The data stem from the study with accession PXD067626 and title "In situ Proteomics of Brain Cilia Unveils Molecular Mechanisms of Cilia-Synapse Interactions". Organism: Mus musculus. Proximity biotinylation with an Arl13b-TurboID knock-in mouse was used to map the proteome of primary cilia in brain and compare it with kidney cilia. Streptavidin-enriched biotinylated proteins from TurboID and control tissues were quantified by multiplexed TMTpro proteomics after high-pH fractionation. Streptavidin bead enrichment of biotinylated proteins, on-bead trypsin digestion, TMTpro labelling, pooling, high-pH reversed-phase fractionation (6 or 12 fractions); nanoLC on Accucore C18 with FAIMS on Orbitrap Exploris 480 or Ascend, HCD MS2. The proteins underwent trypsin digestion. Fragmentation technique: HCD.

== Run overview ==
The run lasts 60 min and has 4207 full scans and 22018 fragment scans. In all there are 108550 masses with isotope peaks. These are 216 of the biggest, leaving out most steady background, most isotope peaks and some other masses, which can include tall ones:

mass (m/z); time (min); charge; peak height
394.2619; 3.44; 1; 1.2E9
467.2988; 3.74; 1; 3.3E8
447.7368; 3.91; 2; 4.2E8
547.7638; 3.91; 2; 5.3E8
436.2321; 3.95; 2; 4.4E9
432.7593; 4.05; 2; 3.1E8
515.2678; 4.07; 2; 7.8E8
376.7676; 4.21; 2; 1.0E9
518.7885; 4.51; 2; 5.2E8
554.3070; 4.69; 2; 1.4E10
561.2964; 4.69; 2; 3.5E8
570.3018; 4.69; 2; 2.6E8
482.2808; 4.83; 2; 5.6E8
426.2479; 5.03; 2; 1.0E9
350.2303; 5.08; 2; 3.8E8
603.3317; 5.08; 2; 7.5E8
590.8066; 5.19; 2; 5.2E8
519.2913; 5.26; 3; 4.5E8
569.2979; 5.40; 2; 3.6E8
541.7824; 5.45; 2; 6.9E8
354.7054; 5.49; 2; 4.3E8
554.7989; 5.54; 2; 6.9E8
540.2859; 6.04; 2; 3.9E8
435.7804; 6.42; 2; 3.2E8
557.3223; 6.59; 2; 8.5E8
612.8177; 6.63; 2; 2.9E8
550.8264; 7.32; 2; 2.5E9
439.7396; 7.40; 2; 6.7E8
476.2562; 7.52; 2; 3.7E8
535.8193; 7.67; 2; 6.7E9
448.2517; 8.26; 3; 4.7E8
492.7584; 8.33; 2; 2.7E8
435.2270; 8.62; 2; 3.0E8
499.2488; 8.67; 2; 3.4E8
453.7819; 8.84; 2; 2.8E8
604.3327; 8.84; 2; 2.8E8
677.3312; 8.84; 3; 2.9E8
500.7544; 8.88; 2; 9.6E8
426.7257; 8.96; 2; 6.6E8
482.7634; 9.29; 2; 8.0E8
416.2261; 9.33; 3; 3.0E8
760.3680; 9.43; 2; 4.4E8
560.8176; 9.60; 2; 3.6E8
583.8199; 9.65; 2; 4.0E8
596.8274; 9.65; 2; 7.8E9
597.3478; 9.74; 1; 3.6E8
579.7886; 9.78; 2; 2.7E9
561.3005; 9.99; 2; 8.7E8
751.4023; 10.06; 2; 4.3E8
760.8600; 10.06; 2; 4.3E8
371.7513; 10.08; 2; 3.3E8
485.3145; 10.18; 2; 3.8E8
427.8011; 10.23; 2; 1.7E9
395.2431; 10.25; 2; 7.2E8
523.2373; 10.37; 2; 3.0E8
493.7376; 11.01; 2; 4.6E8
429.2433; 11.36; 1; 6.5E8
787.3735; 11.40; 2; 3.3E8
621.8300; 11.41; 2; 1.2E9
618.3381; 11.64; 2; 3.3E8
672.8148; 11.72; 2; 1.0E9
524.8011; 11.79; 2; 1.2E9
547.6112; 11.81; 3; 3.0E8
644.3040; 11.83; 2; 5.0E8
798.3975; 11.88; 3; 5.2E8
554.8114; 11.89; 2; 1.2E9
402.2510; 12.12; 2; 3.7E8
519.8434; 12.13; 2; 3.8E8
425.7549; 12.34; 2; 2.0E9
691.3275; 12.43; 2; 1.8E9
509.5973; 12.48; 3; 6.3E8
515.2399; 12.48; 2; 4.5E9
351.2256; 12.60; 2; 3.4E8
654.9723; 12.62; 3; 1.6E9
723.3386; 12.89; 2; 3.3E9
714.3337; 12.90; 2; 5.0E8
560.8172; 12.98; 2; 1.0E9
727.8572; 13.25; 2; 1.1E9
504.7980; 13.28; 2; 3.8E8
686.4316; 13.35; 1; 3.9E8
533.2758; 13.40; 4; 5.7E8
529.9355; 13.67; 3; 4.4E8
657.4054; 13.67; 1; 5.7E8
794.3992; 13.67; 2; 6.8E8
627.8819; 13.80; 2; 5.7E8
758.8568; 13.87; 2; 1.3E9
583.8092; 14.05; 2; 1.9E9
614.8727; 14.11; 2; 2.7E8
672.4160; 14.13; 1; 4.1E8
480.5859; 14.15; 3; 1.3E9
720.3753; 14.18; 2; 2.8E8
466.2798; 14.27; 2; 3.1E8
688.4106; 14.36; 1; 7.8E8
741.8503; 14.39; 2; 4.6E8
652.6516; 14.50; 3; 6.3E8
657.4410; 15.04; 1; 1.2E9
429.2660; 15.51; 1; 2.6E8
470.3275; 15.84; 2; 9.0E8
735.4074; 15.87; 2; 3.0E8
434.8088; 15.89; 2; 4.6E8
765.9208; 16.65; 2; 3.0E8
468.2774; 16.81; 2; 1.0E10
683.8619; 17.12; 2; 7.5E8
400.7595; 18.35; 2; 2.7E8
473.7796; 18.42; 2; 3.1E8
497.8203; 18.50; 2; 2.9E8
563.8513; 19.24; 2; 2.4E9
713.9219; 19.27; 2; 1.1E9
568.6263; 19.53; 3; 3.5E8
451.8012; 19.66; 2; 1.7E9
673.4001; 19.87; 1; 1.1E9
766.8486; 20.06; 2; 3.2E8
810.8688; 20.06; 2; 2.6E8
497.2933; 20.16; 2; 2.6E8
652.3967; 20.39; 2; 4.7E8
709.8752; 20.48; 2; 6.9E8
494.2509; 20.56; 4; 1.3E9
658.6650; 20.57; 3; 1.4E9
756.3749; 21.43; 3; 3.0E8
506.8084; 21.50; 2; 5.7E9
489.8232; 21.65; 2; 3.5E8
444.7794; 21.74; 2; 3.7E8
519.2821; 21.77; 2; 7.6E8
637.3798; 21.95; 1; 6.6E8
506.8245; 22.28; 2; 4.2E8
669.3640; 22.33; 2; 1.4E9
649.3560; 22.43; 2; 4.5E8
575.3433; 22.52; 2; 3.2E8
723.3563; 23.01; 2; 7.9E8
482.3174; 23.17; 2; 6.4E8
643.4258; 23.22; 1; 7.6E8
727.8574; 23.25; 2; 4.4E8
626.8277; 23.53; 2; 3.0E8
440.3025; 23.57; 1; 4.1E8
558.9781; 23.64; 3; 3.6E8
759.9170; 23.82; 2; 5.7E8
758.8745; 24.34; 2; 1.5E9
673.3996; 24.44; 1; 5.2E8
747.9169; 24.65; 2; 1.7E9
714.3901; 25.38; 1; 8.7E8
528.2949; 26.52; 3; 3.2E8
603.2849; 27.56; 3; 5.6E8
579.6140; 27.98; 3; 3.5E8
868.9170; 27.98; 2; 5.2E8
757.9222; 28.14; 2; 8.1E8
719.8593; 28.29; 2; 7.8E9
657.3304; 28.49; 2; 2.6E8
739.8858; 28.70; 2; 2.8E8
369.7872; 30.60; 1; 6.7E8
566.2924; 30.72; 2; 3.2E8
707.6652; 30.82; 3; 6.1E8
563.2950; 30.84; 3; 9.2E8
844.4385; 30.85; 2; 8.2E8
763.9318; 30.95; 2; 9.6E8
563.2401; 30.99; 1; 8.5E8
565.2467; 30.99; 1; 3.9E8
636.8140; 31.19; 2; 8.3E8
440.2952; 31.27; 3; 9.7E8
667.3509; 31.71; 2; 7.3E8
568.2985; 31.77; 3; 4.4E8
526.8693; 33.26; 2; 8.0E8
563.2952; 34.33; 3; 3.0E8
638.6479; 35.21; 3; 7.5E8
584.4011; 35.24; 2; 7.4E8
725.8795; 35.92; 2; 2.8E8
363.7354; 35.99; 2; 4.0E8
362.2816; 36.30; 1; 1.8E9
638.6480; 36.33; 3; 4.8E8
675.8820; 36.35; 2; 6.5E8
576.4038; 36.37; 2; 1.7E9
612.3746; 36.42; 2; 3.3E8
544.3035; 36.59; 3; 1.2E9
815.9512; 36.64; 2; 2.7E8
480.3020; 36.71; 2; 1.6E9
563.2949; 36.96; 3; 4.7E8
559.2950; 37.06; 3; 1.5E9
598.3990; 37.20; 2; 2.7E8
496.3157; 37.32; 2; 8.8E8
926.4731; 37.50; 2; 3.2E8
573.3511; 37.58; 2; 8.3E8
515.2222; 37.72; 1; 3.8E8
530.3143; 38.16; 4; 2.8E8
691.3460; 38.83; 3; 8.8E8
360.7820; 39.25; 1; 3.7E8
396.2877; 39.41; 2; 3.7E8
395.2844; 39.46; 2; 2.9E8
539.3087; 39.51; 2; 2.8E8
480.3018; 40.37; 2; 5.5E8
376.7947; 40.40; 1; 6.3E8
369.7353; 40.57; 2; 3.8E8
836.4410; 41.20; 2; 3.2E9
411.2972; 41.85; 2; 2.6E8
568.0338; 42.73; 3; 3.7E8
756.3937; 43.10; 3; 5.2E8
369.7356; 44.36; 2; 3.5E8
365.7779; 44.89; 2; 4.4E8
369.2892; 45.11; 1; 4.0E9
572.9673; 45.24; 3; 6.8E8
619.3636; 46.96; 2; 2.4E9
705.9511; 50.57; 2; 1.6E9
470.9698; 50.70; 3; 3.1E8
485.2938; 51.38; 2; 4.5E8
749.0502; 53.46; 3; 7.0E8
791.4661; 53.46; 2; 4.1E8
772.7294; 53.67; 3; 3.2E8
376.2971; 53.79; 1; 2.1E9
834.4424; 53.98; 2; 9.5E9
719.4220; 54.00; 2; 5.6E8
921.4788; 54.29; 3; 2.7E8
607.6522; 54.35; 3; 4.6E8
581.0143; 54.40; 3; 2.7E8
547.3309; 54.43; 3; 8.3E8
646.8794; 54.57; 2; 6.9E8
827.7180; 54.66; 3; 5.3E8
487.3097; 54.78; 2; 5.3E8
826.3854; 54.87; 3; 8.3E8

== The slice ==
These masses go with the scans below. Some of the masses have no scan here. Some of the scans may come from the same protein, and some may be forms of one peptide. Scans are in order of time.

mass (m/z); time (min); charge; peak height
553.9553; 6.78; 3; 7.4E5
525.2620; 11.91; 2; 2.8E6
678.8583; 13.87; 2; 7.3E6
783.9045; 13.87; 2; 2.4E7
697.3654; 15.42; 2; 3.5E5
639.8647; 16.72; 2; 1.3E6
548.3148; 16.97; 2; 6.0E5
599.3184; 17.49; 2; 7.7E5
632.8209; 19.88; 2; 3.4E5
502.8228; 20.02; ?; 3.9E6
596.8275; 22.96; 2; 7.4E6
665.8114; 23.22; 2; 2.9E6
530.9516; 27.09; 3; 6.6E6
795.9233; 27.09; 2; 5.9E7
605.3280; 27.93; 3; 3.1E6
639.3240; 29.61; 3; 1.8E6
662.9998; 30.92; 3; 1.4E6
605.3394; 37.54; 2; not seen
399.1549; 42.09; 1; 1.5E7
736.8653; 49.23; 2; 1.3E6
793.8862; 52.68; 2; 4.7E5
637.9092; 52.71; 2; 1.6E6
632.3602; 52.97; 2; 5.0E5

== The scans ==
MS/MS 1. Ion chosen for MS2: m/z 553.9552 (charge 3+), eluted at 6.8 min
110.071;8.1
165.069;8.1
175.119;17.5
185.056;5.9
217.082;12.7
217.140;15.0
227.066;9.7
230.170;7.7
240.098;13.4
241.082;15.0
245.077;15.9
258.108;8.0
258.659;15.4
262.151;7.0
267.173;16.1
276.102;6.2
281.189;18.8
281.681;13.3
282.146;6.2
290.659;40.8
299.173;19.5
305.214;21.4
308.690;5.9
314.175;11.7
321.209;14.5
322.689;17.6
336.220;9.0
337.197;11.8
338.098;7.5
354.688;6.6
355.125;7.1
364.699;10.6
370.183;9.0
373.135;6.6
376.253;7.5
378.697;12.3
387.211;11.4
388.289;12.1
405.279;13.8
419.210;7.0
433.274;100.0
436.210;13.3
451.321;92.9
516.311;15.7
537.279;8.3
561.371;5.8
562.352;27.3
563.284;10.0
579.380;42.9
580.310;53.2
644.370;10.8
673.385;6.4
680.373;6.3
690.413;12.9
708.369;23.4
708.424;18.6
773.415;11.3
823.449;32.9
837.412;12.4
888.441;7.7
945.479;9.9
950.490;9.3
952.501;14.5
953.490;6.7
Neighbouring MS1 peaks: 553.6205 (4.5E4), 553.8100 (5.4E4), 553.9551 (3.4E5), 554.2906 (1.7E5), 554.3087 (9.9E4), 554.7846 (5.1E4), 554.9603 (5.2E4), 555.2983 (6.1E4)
Best hit: (+304.21)-QM(+15.99)QEDEQK(+304.21), 0.99
From: Paralemmin-1 (Palm, Q9Z0P4)
Labelled peaks: y1 at 451.321 | y2 at 579.380 | y3 at 708.424 | y4 at 823.449 | y5 at 952.501 | b1 at 433.274 | b2 at 580.310 | b3 at 708.369 | b4 at 837.412 | y2-H2O at 561.371 | y2-NH3 at 562.352 | y2-NH3^2 at 281.681 | y3-H2O at 690.413 | b2-CH4SO at 516.311 | b2-NH3 at 563.284 | b3-CH4SO at 644.370 | b4-CH4SO at 773.415 | b5-CH4SO at 888.441 | a1 at 405.279 | a3 at 680.373 | ED-CO internal at 217.082 | ED-H2O internal at 227.066 | QE-H2O internal at 240.098 | ED internal at 245.077 | QE internal at 258.108 | M(+15.99)Q internal at 276.102 | QED-H2O internal at 355.125 | QED internal at 373.135 | cleaved tag at 305.214

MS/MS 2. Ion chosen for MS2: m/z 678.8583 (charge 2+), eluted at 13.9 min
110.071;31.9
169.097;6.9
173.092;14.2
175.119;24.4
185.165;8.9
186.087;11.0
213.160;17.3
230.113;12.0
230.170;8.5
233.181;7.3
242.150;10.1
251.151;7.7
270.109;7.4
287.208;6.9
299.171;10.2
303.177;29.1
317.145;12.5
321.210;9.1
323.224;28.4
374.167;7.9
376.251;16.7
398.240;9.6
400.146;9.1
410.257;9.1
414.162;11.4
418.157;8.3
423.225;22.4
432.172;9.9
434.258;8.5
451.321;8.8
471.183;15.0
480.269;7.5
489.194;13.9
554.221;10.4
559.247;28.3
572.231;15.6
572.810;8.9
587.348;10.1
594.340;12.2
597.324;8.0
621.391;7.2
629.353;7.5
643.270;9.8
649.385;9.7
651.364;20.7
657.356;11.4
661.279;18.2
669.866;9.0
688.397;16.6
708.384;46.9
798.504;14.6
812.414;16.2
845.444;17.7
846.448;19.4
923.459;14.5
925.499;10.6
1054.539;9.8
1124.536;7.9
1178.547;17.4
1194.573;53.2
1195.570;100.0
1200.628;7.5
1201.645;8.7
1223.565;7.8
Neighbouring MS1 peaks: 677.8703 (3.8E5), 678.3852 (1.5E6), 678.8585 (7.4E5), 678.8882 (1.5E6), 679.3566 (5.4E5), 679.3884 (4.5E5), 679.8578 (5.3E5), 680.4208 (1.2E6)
Best hit: (+304.21)-EYSQLEQR, 0.90
From: Unconventional myosin-Vb (Myo5b, P21271)
Labelled peaks: y1 at 175.119 | y2 at 303.177 | y7 at 923.459 | b1 at 434.258 | b2 at 597.324 | b4 at 812.414 | b5 at 925.499 | b6 at 1054.539

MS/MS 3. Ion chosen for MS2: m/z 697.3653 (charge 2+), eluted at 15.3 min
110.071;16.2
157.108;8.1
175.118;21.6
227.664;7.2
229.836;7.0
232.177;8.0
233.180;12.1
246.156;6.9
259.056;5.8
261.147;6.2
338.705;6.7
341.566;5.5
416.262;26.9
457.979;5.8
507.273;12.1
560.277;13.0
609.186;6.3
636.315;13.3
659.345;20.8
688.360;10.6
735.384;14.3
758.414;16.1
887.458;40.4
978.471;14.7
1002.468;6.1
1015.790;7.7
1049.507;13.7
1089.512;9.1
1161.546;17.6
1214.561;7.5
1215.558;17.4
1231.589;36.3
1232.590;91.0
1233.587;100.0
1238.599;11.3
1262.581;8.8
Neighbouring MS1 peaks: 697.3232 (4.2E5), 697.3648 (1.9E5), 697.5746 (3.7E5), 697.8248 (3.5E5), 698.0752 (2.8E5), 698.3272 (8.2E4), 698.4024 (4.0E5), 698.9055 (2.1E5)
Best hit: (+304.21)-SDEVGGEALGR, 0.99
From: Hemoglobin subunit beta-1 (Hbb-b1, P02088) (or a close relative)
Labelled peaks: y1 at 175.118 | y4 at 416.262 | y7 at 659.345 | y8 at 758.414 | y9 at 887.458 | b2 at 507.273 | b3 at 636.315 | b4 at 735.384 | b7 at 978.471 | b8 at 1049.507 | y1-H2O at 157.108 | p-H2O^2 at 688.360

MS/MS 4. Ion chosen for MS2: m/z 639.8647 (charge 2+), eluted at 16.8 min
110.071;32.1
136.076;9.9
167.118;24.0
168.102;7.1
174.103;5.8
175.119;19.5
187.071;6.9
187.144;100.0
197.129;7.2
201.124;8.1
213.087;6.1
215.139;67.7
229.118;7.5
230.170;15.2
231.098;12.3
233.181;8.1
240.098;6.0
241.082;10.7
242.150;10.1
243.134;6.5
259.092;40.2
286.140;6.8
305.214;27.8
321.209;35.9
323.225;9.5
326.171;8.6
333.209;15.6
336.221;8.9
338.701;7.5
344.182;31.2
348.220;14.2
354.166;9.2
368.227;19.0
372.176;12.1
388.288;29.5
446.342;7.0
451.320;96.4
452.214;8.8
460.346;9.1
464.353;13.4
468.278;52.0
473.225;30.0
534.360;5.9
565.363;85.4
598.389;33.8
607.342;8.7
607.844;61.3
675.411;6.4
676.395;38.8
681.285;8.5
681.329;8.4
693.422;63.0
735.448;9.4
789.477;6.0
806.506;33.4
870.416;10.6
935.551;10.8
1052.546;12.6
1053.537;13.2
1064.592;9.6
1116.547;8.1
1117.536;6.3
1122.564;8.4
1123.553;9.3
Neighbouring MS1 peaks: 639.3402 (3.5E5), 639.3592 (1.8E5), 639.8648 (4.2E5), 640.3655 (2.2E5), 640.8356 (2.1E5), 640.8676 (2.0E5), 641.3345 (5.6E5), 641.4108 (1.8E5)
Best hit: TIEELQNK(+304.21), 0.99
From: Keratin, type I cytoskeletal 17 (KRT17, Q04695, Homo sapiens) (or a close relative), a common contaminant
Labelled peaks: y1 at 451.320 | y2 at 565.363 | y3 at 693.422 | y4 at 806.506 | y5 at 935.551 | y5^2 at 468.278 | y6 at 1064.592 | b2 at 215.139 | b3 at 344.182 | b4 at 473.225 | y3-H2O at 675.411 | y3-NH3 at 676.395 | y4-NH3 at 789.477 | b2-H2O at 197.129 | b3-H2O at 326.171 | a2 at 187.144 | EE-CO internal at 231.098 | EE-H2O internal at 241.082 | LQ internal at 242.150 | IE internal at 243.134 | EE internal at 259.092 | IEE-H2O internal at 354.166 | IEE internal at 372.176 | cleaved tag at 305.214

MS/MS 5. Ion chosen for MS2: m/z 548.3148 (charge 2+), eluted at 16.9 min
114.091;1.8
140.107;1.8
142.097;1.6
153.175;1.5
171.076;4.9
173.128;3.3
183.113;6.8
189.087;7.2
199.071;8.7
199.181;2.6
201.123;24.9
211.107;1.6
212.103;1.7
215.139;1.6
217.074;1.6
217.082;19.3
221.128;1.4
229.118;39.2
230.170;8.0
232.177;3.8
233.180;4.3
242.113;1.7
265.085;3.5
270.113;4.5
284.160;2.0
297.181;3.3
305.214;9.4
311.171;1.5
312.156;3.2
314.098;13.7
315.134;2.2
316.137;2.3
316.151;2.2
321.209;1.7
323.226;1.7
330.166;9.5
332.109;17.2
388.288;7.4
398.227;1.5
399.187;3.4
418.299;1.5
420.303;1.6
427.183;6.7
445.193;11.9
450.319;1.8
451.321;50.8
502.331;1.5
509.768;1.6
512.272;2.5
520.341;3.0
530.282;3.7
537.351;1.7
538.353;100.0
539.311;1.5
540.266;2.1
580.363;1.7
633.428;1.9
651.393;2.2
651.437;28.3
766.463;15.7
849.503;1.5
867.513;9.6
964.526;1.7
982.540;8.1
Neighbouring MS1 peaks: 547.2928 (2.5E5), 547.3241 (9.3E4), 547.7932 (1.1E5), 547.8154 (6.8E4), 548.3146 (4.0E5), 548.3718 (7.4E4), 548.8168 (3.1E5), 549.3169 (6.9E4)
Best hit: IDTDLSK(+304.21), 0.99
From: Succinate dehydrogenase [ubiquinone] iron-sulfur subunit, mitochondrial (Sdhb, Q9CQA3)
Labelled peaks: y1 at 451.321 | y2 at 538.353 | y3 at 651.437 | y4 at 766.463 | y5 at 867.513 | y6 at 982.540 | b2 at 229.118 | b3 at 330.166 | b4 at 445.193 | y2-H2O at 520.341 | y3-H2O at 633.428 | y5-H2O at 849.503 | y6-H2O at 964.526 | b2-H2O at 211.107 | b3-H2O at 312.156 | b4-H2O at 427.183 | b5-H2O at 540.266 | a2 at 201.123 | p-H2O^2 at 539.311 | DT-CO internal at 189.087 | DT-H2O internal at 199.071 | DT internal at 217.082 | DTD-H2O internal at 314.098 | DLS internal at 316.151 | DTD internal at 332.109 | cleaved tag at 305.214

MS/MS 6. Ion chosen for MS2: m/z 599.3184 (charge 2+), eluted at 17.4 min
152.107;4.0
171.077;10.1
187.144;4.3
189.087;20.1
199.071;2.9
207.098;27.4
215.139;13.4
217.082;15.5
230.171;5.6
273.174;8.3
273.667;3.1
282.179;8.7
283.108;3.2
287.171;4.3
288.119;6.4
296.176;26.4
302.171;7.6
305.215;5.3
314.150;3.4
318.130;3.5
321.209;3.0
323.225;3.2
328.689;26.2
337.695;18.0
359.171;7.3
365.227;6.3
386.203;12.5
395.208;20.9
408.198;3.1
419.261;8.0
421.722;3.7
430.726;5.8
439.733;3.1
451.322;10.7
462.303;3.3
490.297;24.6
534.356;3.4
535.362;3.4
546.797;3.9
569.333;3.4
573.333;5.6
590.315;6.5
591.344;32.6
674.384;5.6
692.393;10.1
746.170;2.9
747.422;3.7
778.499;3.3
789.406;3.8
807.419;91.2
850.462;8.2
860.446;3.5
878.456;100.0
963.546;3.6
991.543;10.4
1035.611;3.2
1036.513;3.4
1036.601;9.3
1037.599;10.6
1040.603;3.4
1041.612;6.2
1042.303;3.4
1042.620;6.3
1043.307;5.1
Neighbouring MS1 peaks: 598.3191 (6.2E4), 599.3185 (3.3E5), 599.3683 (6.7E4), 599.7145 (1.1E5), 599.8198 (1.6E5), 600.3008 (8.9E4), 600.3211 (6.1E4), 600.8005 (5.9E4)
Best hit: (+304.21)-NATTDALTS, 0.99
From: Ankyrin-3 (Ank3, G5E8K5)
Labelled peaks: y2 at 207.098 | b1 at 419.261 | b2 at 490.297 | b3 at 591.344 | b4 at 692.393 | b5 at 807.419 | b6 at 878.456 | b7 at 991.543 | y2-H2O at 189.087 | y3-H2O at 302.171 | b3-H2O at 573.333 | b4-H2O at 674.384 | b5-H2O at 789.406 | b6-H2O at 860.446 | a2 at 462.303 | a6 at 850.462 | a7 at 963.546 | p-H2O^2 at 590.315 | LT-CO internal at 187.144 | TD-H2O internal at 199.071 | LT internal at 215.139 | TD internal at 217.082 | TDA internal at 288.119 | TTD internal at 318.130 | cleaved tag at 305.215

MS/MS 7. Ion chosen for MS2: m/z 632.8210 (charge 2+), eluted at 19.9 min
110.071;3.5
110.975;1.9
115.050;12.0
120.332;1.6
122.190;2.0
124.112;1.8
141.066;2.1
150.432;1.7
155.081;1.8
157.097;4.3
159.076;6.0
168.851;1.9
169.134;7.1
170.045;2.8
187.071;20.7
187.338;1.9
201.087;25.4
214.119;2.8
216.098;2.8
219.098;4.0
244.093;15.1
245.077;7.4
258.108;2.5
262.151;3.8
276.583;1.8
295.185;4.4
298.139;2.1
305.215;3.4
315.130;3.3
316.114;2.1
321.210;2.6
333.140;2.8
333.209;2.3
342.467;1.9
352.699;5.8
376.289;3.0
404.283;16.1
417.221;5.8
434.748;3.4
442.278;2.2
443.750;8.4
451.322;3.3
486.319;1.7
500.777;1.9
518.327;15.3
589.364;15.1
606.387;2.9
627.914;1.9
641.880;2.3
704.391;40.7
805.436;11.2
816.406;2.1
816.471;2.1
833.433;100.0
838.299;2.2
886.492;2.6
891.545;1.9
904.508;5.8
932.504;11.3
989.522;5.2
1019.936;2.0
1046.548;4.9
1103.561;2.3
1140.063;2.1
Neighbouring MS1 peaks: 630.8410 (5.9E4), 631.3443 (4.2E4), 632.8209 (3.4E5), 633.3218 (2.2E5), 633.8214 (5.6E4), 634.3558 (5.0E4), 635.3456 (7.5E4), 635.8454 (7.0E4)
Best hit: (+304.21)-VNADEVGGEA, 0.99
From: a variant or close relative of Hemoglobin subunit beta-1 (Hbb-b1, P02088)
Labelled peaks: y2 at 219.098 | y4 at 333.140 | b1 at 404.283 | b2 at 518.327 | b3 at 589.364 | b4 at 704.391 | b5 at 833.433 | b6 at 932.504 | b7 at 989.522 | b8 at 1046.548 | y2-H2O at 201.087 | y3-H2O at 258.108 | y4-H2O at 315.130 | b5-NH3 at 816.406 | a1 at 376.289 | a5 at 805.436 | a6 at 904.508 | GG internal at 115.050 | VG internal at 157.097 | AD-CO internal at 159.076 | AD internal at 187.071 | VGG internal at 214.119 | GGE internal at 244.093 | DE internal at 245.077 | ADE internal at 316.114 | cleaved tag at 305.215

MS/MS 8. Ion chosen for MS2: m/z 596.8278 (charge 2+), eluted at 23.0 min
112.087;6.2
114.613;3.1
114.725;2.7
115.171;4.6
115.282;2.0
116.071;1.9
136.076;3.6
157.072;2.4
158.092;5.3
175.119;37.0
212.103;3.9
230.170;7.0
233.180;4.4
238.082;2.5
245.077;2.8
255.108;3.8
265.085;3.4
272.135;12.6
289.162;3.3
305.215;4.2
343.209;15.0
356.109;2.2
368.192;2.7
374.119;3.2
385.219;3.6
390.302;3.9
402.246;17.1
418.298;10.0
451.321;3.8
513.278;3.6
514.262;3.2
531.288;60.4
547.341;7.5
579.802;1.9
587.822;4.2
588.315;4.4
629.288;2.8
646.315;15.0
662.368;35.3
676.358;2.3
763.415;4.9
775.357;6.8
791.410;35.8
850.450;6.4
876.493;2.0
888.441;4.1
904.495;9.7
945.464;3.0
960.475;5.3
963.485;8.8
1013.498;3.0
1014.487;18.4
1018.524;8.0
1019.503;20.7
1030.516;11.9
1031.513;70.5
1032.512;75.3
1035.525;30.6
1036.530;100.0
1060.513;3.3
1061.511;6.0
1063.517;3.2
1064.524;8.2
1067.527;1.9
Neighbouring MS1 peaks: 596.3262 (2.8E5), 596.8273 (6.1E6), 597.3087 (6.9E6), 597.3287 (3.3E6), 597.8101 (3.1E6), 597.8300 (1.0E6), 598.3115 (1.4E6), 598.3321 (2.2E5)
Best hit: (+304.21)-LEDELNR, 0.95
From: Desmoplakin (Dsp, E9Q557) (or a close relative)
Labelled peaks: y1 at 175.119 | y2 at 289.162 | y3 at 402.246 | y4 at 531.288 | y5 at 646.315 | y6 at 775.357 | b1 at 418.298 | b2 at 547.341 | b3 at 662.368 | b4 at 791.410 | b5 at 904.495 | y1-NH3 at 158.092 | y2-NH3 at 272.135 | y3-NH3 at 385.219 | y4-H2O at 513.278 | y4-NH3 at 514.262 | y5-NH3 at 629.288 | a1 at 390.302 | a4 at 763.415 | a5 at 876.493 | p-H2O^2 at 587.822 | p-NH3^2 at 588.315 | EDE-H2O internal at 356.109 | EDE internal at 374.119 | immonium R-NH3 at 112.087 | cleaved tag at 305.215

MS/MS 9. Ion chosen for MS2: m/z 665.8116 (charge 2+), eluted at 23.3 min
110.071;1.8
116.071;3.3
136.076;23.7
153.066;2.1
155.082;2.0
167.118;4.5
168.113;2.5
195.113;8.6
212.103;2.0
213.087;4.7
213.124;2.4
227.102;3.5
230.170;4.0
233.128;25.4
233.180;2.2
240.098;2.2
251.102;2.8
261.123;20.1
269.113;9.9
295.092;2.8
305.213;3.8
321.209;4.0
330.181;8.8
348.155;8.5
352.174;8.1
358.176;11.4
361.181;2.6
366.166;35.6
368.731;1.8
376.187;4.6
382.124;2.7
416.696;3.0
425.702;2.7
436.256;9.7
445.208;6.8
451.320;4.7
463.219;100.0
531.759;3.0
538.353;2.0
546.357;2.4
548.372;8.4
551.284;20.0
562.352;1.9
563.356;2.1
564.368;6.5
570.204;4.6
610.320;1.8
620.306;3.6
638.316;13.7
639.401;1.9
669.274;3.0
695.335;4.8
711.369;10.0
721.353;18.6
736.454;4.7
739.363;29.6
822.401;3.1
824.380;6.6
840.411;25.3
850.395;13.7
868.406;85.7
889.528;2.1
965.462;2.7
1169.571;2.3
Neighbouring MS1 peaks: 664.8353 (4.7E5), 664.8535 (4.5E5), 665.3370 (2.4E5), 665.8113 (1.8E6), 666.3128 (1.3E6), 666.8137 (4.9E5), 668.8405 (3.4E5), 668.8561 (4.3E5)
Best hit: (+304.21)-MDSTEPPYS, 0.99
From: Elongation factor 1-alpha 1 (Eef1a1, P10126)
Labelled peaks: y2 at 269.113 | y3 at 366.166 | y4 at 463.219 | b1 at 436.256 | b2 at 551.284 | b3 at 638.316 | b4 at 739.363 | b5 at 868.406 | b6 at 965.462 | y2-H2O at 251.102 | y3-H2O at 348.155 | y4-H2O at 445.208 | b3-H2O at 620.306 | b4-H2O at 721.353 | b5-H2O at 850.395 | a3 at 610.320 | a4 at 711.369 | a5 at 840.411 | PP-CO internal at 167.118 | PP internal at 195.113 | EP internal at 227.102 | PY-CO internal at 233.128 | PY internal at 261.123 | PPY internal at 358.176 | immonium Y at 136.076 | cleaved tag at 305.213

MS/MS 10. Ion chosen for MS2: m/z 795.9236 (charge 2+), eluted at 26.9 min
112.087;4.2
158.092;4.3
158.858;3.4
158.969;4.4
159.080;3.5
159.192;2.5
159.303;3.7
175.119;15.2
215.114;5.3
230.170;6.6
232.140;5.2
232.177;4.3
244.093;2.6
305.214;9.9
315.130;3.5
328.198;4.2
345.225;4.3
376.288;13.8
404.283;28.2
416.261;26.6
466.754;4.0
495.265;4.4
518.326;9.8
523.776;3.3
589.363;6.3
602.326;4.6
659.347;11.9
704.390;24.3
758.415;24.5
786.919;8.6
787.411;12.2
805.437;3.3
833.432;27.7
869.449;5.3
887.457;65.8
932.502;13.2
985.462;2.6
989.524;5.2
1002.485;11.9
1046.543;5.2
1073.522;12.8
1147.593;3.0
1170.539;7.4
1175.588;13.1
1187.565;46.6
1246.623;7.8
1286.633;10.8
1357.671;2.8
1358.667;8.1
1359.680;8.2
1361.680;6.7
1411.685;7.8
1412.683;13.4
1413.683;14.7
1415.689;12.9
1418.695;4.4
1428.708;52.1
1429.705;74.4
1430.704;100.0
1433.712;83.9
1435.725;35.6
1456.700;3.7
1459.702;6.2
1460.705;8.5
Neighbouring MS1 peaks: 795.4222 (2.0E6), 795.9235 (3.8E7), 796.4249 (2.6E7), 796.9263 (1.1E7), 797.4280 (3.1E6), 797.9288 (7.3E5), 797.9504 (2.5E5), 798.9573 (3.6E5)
Compared with scan 7, this peptide measures about 326.21 Da heavier. Shared peaks include that scan's b1, b2, b3, b4, b5, b6, b7 and b8. Shifted by that mass: scan 7's y4 to 659.347 (y7 here).
Best hit: (+304.21)-VNADEVGGEALGR, 0.99
From: a variant or close relative of Hemoglobin subunit beta-1 (Hbb-b1, P02088)
Labelled peaks: y1 at 175.119 | y2 at 232.140 | y3 at 345.225 | y4 at 416.261 | y6 at 602.326 | y7 at 659.347 | y8 at 758.415 | y9 at 887.457 | y10 at 1002.485 | y11 at 1073.522 | y12 at 1187.565 | b1 at 404.283 | b2 at 518.326 | b3 at 589.363 | b4 at 704.390 | b5 at 833.432 | b6 at 932.502 | b7 at 989.524 | b8 at 1046.543 | b9 at 1175.588 | b10 at 1246.623 | y1-NH3 at 158.092 | y2-NH3 at 215.114 | y3-NH3 at 328.198 | y9-H2O at 869.449 | y10-NH3 at 985.462 | y12-NH3 at 1170.539 | a1 at 376.288 | a5 at 805.437 | a9 at 1147.593 | p-H2O^2 at 786.919 | p-NH3^2 at 787.411 | GGE internal at 244.093 | GGEA internal at 315.130 | immonium R-NH3 at 112.087 | cleaved tag at 305.214

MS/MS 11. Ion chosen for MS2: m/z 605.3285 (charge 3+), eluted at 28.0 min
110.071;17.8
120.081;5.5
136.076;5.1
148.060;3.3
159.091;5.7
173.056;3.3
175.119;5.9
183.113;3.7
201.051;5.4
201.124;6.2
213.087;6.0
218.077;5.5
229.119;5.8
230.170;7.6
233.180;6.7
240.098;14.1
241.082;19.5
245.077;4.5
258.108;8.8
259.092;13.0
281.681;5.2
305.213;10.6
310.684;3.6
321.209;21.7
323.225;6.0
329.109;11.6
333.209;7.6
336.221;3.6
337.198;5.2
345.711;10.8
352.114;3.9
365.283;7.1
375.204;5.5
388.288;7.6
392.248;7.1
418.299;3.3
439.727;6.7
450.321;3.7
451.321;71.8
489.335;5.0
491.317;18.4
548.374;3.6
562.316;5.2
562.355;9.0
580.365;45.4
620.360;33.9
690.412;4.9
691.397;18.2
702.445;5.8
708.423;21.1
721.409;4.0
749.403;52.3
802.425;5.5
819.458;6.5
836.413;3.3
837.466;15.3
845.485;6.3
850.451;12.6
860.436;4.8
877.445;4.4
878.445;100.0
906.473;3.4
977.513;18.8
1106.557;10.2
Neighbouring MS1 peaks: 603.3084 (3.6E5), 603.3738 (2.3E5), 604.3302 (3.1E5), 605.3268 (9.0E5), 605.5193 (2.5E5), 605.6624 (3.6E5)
Best hit: (+304.21)-SVEEEVEQEK(+304.21), 0.99
From: Intraflagellar transport protein 74 homolog (Ift74, Q8BKE9)
Labelled peaks: y1 at 451.321 | y2 at 580.365 | y3 at 708.423 | y4 at 837.466 | b1 at 392.248 | b2 at 491.317 | b3 at 620.360 | b4 at 749.403 | b5 at 878.445 | b6 at 977.513 | b7 at 1106.557 | y2-H2O at 562.355 | y2-H2O^2 at 281.681 | y3-H2O at 690.412 | y3-NH3 at 691.397 | y3-H2O^2 at 345.711 | y4-H2O at 819.458 | b5-H2O at 860.436 | a4 at 721.409 | a5 at 850.451 | VE-CO internal at 201.124 | VE internal at 229.119 | EQ-H2O internal at 240.098 | EE-H2O internal at 241.082 | EQ internal at 258.108 | EE internal at 259.092 | cleaved tag at 305.213

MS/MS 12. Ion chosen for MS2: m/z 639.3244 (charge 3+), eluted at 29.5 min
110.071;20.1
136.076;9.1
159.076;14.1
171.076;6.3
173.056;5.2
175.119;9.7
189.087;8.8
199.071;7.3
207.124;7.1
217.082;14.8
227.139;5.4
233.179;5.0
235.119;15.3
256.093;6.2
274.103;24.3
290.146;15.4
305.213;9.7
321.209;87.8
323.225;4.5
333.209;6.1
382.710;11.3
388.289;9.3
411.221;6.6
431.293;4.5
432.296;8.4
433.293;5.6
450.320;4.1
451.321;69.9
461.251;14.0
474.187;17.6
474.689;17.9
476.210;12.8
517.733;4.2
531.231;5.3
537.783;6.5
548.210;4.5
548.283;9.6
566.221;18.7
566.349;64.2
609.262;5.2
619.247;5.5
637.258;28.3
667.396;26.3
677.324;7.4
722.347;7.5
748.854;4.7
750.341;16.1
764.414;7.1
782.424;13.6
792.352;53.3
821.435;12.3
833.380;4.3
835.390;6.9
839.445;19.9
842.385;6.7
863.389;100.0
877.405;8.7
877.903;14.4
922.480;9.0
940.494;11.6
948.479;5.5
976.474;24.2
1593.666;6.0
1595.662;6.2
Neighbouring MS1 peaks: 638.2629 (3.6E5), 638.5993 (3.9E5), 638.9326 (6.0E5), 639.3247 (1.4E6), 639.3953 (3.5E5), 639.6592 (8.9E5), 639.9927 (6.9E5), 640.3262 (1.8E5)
Best hit: (+42.01)-ALPHSEDAITGDTDK(+304.21), 0.99
From: a variant or close relative of Ankyrin-3 (Ank3, G5E8K5)
Labelled peaks: y1 at 451.321 | y2 at 566.349 | y3 at 667.396 | y4 at 782.424 | y5 at 839.445 | y6 at 940.494 | b2 at 227.139 | b4 at 461.251 | b5 at 548.283 | b6 at 677.324 | b7 at 792.352 | b8 at 863.389 | b9 at 976.474 | y4-H2O at 764.414 | y4-H2O^2 at 382.710 | y5-H2O at 821.435 | y5-H2O^2 at 411.221 | y6-H2O at 922.480 | a8 at 835.390 | a9 at 948.479 | TG internal at 159.076 | GD internal at 173.056 | SE-CO internal at 189.087 | SE-H2O internal at 199.071 | PH-CO internal at 207.124 | SE internal at 217.082 | PH internal at 235.119 | TGD-H2O internal at 256.093 | TGD internal at 274.103 | PHSED internal at 566.221 | PHSEDA internal at 637.258 | immonium H at 110.071 | cleaved tag at 305.213

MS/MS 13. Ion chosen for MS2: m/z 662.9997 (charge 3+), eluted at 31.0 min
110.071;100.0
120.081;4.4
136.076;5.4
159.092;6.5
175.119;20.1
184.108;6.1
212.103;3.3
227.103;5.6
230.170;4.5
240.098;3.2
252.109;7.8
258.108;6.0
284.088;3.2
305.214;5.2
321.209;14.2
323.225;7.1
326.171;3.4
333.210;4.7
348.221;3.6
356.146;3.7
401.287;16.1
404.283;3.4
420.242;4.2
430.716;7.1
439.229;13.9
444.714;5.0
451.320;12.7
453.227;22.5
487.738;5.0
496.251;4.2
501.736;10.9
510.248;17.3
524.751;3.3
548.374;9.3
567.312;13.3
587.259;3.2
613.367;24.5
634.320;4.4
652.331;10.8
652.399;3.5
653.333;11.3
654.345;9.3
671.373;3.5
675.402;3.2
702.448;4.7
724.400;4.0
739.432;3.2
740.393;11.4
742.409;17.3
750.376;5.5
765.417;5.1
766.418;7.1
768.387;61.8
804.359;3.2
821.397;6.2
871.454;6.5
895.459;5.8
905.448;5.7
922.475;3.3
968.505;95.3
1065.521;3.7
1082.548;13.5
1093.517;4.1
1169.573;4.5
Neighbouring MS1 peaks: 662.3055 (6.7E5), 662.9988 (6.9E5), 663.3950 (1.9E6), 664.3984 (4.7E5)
Best hit: (+304.21)-FDSNHNPEEPDIIR, 0.99
From: Erbin (Erbin, Q80TH2)
Labelled peaks: y1 at 175.119 | y3 at 401.287 | y5 at 613.367 | y6 at 742.409 | y7 at 871.454 | y8 at 968.505 | y9 at 1082.548 | b2 at 567.312 | b3 at 654.345 | b4 at 768.387 | b5 at 905.448 | b5^2 at 453.227 | b6^2 at 510.248 | y6-H2O at 724.400 | y9-NH3 at 1065.521 | b4-H2O at 750.376 | b5-NH3^2 at 444.714 | b6-NH3^2 at 501.736 | a4 at 740.393 | NP-CO internal at 184.108 | NP internal at 212.103 | PE internal at 227.103 | NH internal at 252.109 | PDI internal at 326.171 | PEE internal at 356.146 | immonium H at 110.071 | immonium F at 120.081 | cleaved tag at 305.214

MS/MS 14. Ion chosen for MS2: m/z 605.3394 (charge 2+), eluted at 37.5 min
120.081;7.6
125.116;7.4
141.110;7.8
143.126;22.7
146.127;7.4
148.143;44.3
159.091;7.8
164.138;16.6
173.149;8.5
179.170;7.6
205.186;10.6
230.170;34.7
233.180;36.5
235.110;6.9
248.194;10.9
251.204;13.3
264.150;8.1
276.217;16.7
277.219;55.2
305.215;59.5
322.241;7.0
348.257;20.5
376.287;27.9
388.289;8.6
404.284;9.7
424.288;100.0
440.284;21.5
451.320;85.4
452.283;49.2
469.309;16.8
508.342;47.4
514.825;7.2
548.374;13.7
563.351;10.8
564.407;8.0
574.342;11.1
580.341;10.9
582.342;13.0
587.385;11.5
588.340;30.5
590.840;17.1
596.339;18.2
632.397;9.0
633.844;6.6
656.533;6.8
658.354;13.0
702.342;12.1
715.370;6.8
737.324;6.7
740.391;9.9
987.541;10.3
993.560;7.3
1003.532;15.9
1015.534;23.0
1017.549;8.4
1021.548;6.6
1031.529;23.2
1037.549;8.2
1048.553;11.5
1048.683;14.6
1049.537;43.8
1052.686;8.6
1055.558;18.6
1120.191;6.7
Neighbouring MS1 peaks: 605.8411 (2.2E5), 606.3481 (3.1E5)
Best hit: none found

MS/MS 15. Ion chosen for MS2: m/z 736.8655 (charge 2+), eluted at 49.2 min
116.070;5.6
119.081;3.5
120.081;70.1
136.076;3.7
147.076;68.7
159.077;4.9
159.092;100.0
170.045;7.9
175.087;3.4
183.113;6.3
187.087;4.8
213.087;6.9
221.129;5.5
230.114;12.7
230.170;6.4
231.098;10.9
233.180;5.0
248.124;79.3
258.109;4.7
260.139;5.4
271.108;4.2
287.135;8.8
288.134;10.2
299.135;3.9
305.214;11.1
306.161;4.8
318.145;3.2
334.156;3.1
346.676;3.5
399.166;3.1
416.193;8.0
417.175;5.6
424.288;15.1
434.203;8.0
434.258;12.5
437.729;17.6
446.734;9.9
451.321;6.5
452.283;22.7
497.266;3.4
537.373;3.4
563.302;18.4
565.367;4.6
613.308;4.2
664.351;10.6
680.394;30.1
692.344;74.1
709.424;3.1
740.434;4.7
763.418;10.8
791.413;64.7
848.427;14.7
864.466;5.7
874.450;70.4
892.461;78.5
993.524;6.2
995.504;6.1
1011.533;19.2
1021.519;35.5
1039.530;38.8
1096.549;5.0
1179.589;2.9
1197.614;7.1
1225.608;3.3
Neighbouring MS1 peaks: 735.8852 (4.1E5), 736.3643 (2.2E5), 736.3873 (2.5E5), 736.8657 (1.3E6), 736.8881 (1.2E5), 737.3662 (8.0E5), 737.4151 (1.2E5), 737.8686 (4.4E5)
Best hit: (+304.21)-EEEVTFWTQ, 0.99
From: Carboxylesterase 1F (Ces1f, Q91WU0)
Labelled peaks: y1 at 147.076 | y2 at 248.124 | y3 at 434.203 | b1 at 434.258 | b2 at 563.302 | b3 at 692.344 | b4 at 791.413 | b5 at 892.461 | b6 at 1039.530 | b7 at 1225.608 | y2-H2O at 230.114 | y2-NH3 at 231.098 | y3-H2O at 416.193 | y3-NH3 at 417.175 | b5-H2O at 874.450 | b6-H2O at 1021.519 | a3 at 664.351 | a4 at 763.418 | a5 at 864.466 | a6 at 1011.533 | a7 at 1197.614 | WT-CO internal at 260.139 | WT internal at 288.134 | FW-CO internal at 306.161 | FW internal at 334.156 | immonium F at 120.081 | immonium W at 159.092 | cleaved tag at 305.214

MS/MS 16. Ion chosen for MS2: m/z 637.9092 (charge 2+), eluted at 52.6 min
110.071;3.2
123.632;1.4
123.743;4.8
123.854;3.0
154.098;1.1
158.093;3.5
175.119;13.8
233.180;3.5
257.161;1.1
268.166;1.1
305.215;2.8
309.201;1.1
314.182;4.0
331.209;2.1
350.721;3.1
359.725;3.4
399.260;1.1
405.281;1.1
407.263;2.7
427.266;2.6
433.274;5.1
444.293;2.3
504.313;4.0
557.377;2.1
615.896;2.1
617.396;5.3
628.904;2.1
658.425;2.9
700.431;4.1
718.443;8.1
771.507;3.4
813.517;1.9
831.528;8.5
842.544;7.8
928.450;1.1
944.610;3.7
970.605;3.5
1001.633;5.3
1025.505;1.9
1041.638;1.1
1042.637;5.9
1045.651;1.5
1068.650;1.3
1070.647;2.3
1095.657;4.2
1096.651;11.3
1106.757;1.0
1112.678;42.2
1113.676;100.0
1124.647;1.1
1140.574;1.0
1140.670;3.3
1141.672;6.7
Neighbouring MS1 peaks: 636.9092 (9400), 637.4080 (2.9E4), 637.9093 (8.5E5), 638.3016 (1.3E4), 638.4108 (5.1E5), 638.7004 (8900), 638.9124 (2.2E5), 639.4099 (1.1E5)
Best hit: (+304.21)-QALTLLGVR, 0.99
From: Unconventional myosin-Vb (Myo5b, P21271)
Labelled peaks: y1 at 175.119 | y3 at 331.209 | y4 at 444.293 | y5 at 557.377 | y6 at 658.425 | y7 at 771.507 | y8 at 842.544 | b1 at 433.274 | b2 at 504.313 | b3 at 617.396 | b4 at 718.443 | b5 at 831.528 | b6 at 944.610 | b7 at 1001.633 | y1-NH3 at 158.093 | y2-NH3 at 257.161 | y3-NH3 at 314.182 | y4-NH3 at 427.266 | b4-H2O at 700.431 | b5-H2O at 813.517 | a1 at 405.281 | p-H2O^2 at 628.904 | ALTL internal at 399.260 | cleaved tag at 305.215

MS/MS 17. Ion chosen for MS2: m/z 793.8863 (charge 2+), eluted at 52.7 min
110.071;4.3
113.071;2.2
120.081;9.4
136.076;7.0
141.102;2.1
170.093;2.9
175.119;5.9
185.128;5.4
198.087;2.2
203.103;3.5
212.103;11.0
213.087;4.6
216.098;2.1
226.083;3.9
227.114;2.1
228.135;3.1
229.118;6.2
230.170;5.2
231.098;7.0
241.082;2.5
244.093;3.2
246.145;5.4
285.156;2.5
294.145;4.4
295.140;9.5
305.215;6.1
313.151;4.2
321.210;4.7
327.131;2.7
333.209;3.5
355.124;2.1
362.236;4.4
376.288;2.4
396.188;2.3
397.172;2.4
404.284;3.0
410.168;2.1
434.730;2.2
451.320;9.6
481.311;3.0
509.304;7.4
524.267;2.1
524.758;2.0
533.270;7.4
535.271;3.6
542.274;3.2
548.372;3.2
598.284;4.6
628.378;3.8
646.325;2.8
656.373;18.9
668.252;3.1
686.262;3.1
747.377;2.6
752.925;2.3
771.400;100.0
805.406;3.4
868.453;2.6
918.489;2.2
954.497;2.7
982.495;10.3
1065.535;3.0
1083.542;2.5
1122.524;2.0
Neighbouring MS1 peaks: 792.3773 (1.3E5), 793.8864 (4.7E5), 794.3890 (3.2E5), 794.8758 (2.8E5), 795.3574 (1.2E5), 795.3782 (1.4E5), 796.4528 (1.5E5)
Best hit: (+304.21)-GFFDPNTEENL, 0.99
From: Desmoplakin (Dsp, E9Q557) (or a close relative)
Labelled peaks: y2 at 246.145 | b1 at 362.236 | b2 at 509.304 | b3 at 656.373 | b4 at 771.400 | b5 at 868.453 | b6 at 982.495 | b7 at 1083.542 | y2-H2O at 228.135 | y2-NH3 at 229.118 | b7-H2O at 1065.535 | a2 at 481.311 | a3 at 628.378 | a6 at 954.497 | NT-H2O internal at 198.087 | TE-CO internal at 203.103 | PN internal at 212.103 | DP internal at 213.087 | NT internal at 216.098 | EN-H2O internal at 226.083 | TE internal at 231.098 | EN internal at 244.093 | PNT-H2O internal at 295.140 | PNT internal at 313.151 | DPN internal at 327.131 | FFD internal at 410.168 | immonium F at 120.081 | cleaved tag at 305.215

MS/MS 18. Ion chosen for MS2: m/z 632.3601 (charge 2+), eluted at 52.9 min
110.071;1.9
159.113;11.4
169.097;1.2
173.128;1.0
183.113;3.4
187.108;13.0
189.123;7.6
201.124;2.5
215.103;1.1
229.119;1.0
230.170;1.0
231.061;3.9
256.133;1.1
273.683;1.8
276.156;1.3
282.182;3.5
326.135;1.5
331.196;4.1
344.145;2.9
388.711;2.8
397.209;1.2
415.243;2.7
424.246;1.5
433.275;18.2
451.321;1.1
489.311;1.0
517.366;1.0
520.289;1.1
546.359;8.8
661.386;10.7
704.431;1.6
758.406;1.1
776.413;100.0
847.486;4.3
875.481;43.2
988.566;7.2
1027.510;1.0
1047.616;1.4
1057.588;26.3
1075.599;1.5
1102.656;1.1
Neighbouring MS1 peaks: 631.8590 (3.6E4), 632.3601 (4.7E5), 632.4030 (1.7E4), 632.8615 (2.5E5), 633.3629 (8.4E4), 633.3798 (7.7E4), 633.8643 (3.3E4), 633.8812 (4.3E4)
Best hit: (+304.21)-QIDDVLSVA, 0.99
From: Aldo-keto reductase family 1 member A1 (Akr1a1, Q9JII6)
Labelled peaks: y2 at 189.123 | y3 at 276.156 | b1 at 433.275 | b2 at 546.359 | b3 at 661.386 | b4 at 776.413 | b5 at 875.481 | b6 at 988.566 | b7 at 1075.599 | b4-H2O at 758.406 | b7-H2O at 1057.588 | a5 at 847.486 | SV-CO internal at 159.113 | SV-H2O internal at 169.097 | LS-CO internal at 173.128 | LS-H2O internal at 183.113 | SV internal at 187.108 | LS internal at 201.124 | DV internal at 215.103 | ID internal at 229.119 | DD internal at 231.061 | IDD internal at 344.145

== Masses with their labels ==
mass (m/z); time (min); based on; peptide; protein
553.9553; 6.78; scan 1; (+304.21)-QM(+15.99)QEDEQK(+304.21); Palm
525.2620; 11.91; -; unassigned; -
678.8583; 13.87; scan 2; (+304.21)-EYSQLEQR; Myo5b
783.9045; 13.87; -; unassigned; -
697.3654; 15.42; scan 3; (+304.21)-SDEVGGEALGR; Hbb-b1 (or a close relative)
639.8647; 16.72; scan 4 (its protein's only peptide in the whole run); TIEELQNK(+304.21); KRT17 of Homo sapiens (or a close relative), a contaminant (rests on one peptide)
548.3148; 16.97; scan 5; IDTDLSK(+304.21); Sdhb
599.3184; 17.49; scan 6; (+304.21)-NATTDALTS; Ank3
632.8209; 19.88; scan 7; (+304.21)-VNADEVGGEA; a variant or close relative of Hbb-b1
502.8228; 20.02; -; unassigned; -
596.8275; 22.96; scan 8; (+304.21)-LEDELNR; Dsp (or a close relative)
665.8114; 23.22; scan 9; (+304.21)-MDSTEPPYS; Eef1a1
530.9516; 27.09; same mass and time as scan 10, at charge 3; (+304.21)-VNADEVGGEALGR; a variant or close relative of Hbb-b1
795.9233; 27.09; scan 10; (+304.21)-VNADEVGGEALGR; a variant or close relative of Hbb-b1
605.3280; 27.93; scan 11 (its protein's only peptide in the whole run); (+304.21)-SVEEEVEQEK(+304.21); Ift74 (rests on one peptide)
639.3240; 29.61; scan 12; (+42.01)-ALPHSEDAITGDTDK(+304.21); a variant or close relative of Ank3
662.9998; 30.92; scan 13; (+304.21)-FDSNHNPEEPDIIR; Erbin
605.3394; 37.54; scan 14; unassigned; -
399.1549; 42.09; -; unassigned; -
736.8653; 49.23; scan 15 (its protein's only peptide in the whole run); (+304.21)-EEEVTFWTQ; Ces1f (rests on one peptide)
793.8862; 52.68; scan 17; (+304.21)-GFFDPNTEENL; Dsp (or a close relative)
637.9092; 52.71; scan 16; (+304.21)-QALTLLGVR; Myo5b
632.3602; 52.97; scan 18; (+304.21)-QIDDVLSVA; Akr1a1

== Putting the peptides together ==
- Scans 2 and 16: 2 peptides of Unconventional myosin-Vb (Myo5b, P21271). These scans cover residues 310-318 and 1075-1082 of its 1818 residues.
- Scans 3, 7 and 10: 3 peptides of Hemoglobin subunit beta-1 (Hbb-b1, P02088) or of its close relatives.
- Scans 6 and 12: 2 peptides of Ankyrin-3 (Ank3, G5E8K5) or of its close relatives.
- Scans 8 and 17: 2 peptides of Desmoplakin (Dsp, E9Q557). These scans cover residues 1844-1850 and 2426-2436 of its 2883 residues. Each could also come from a close relative.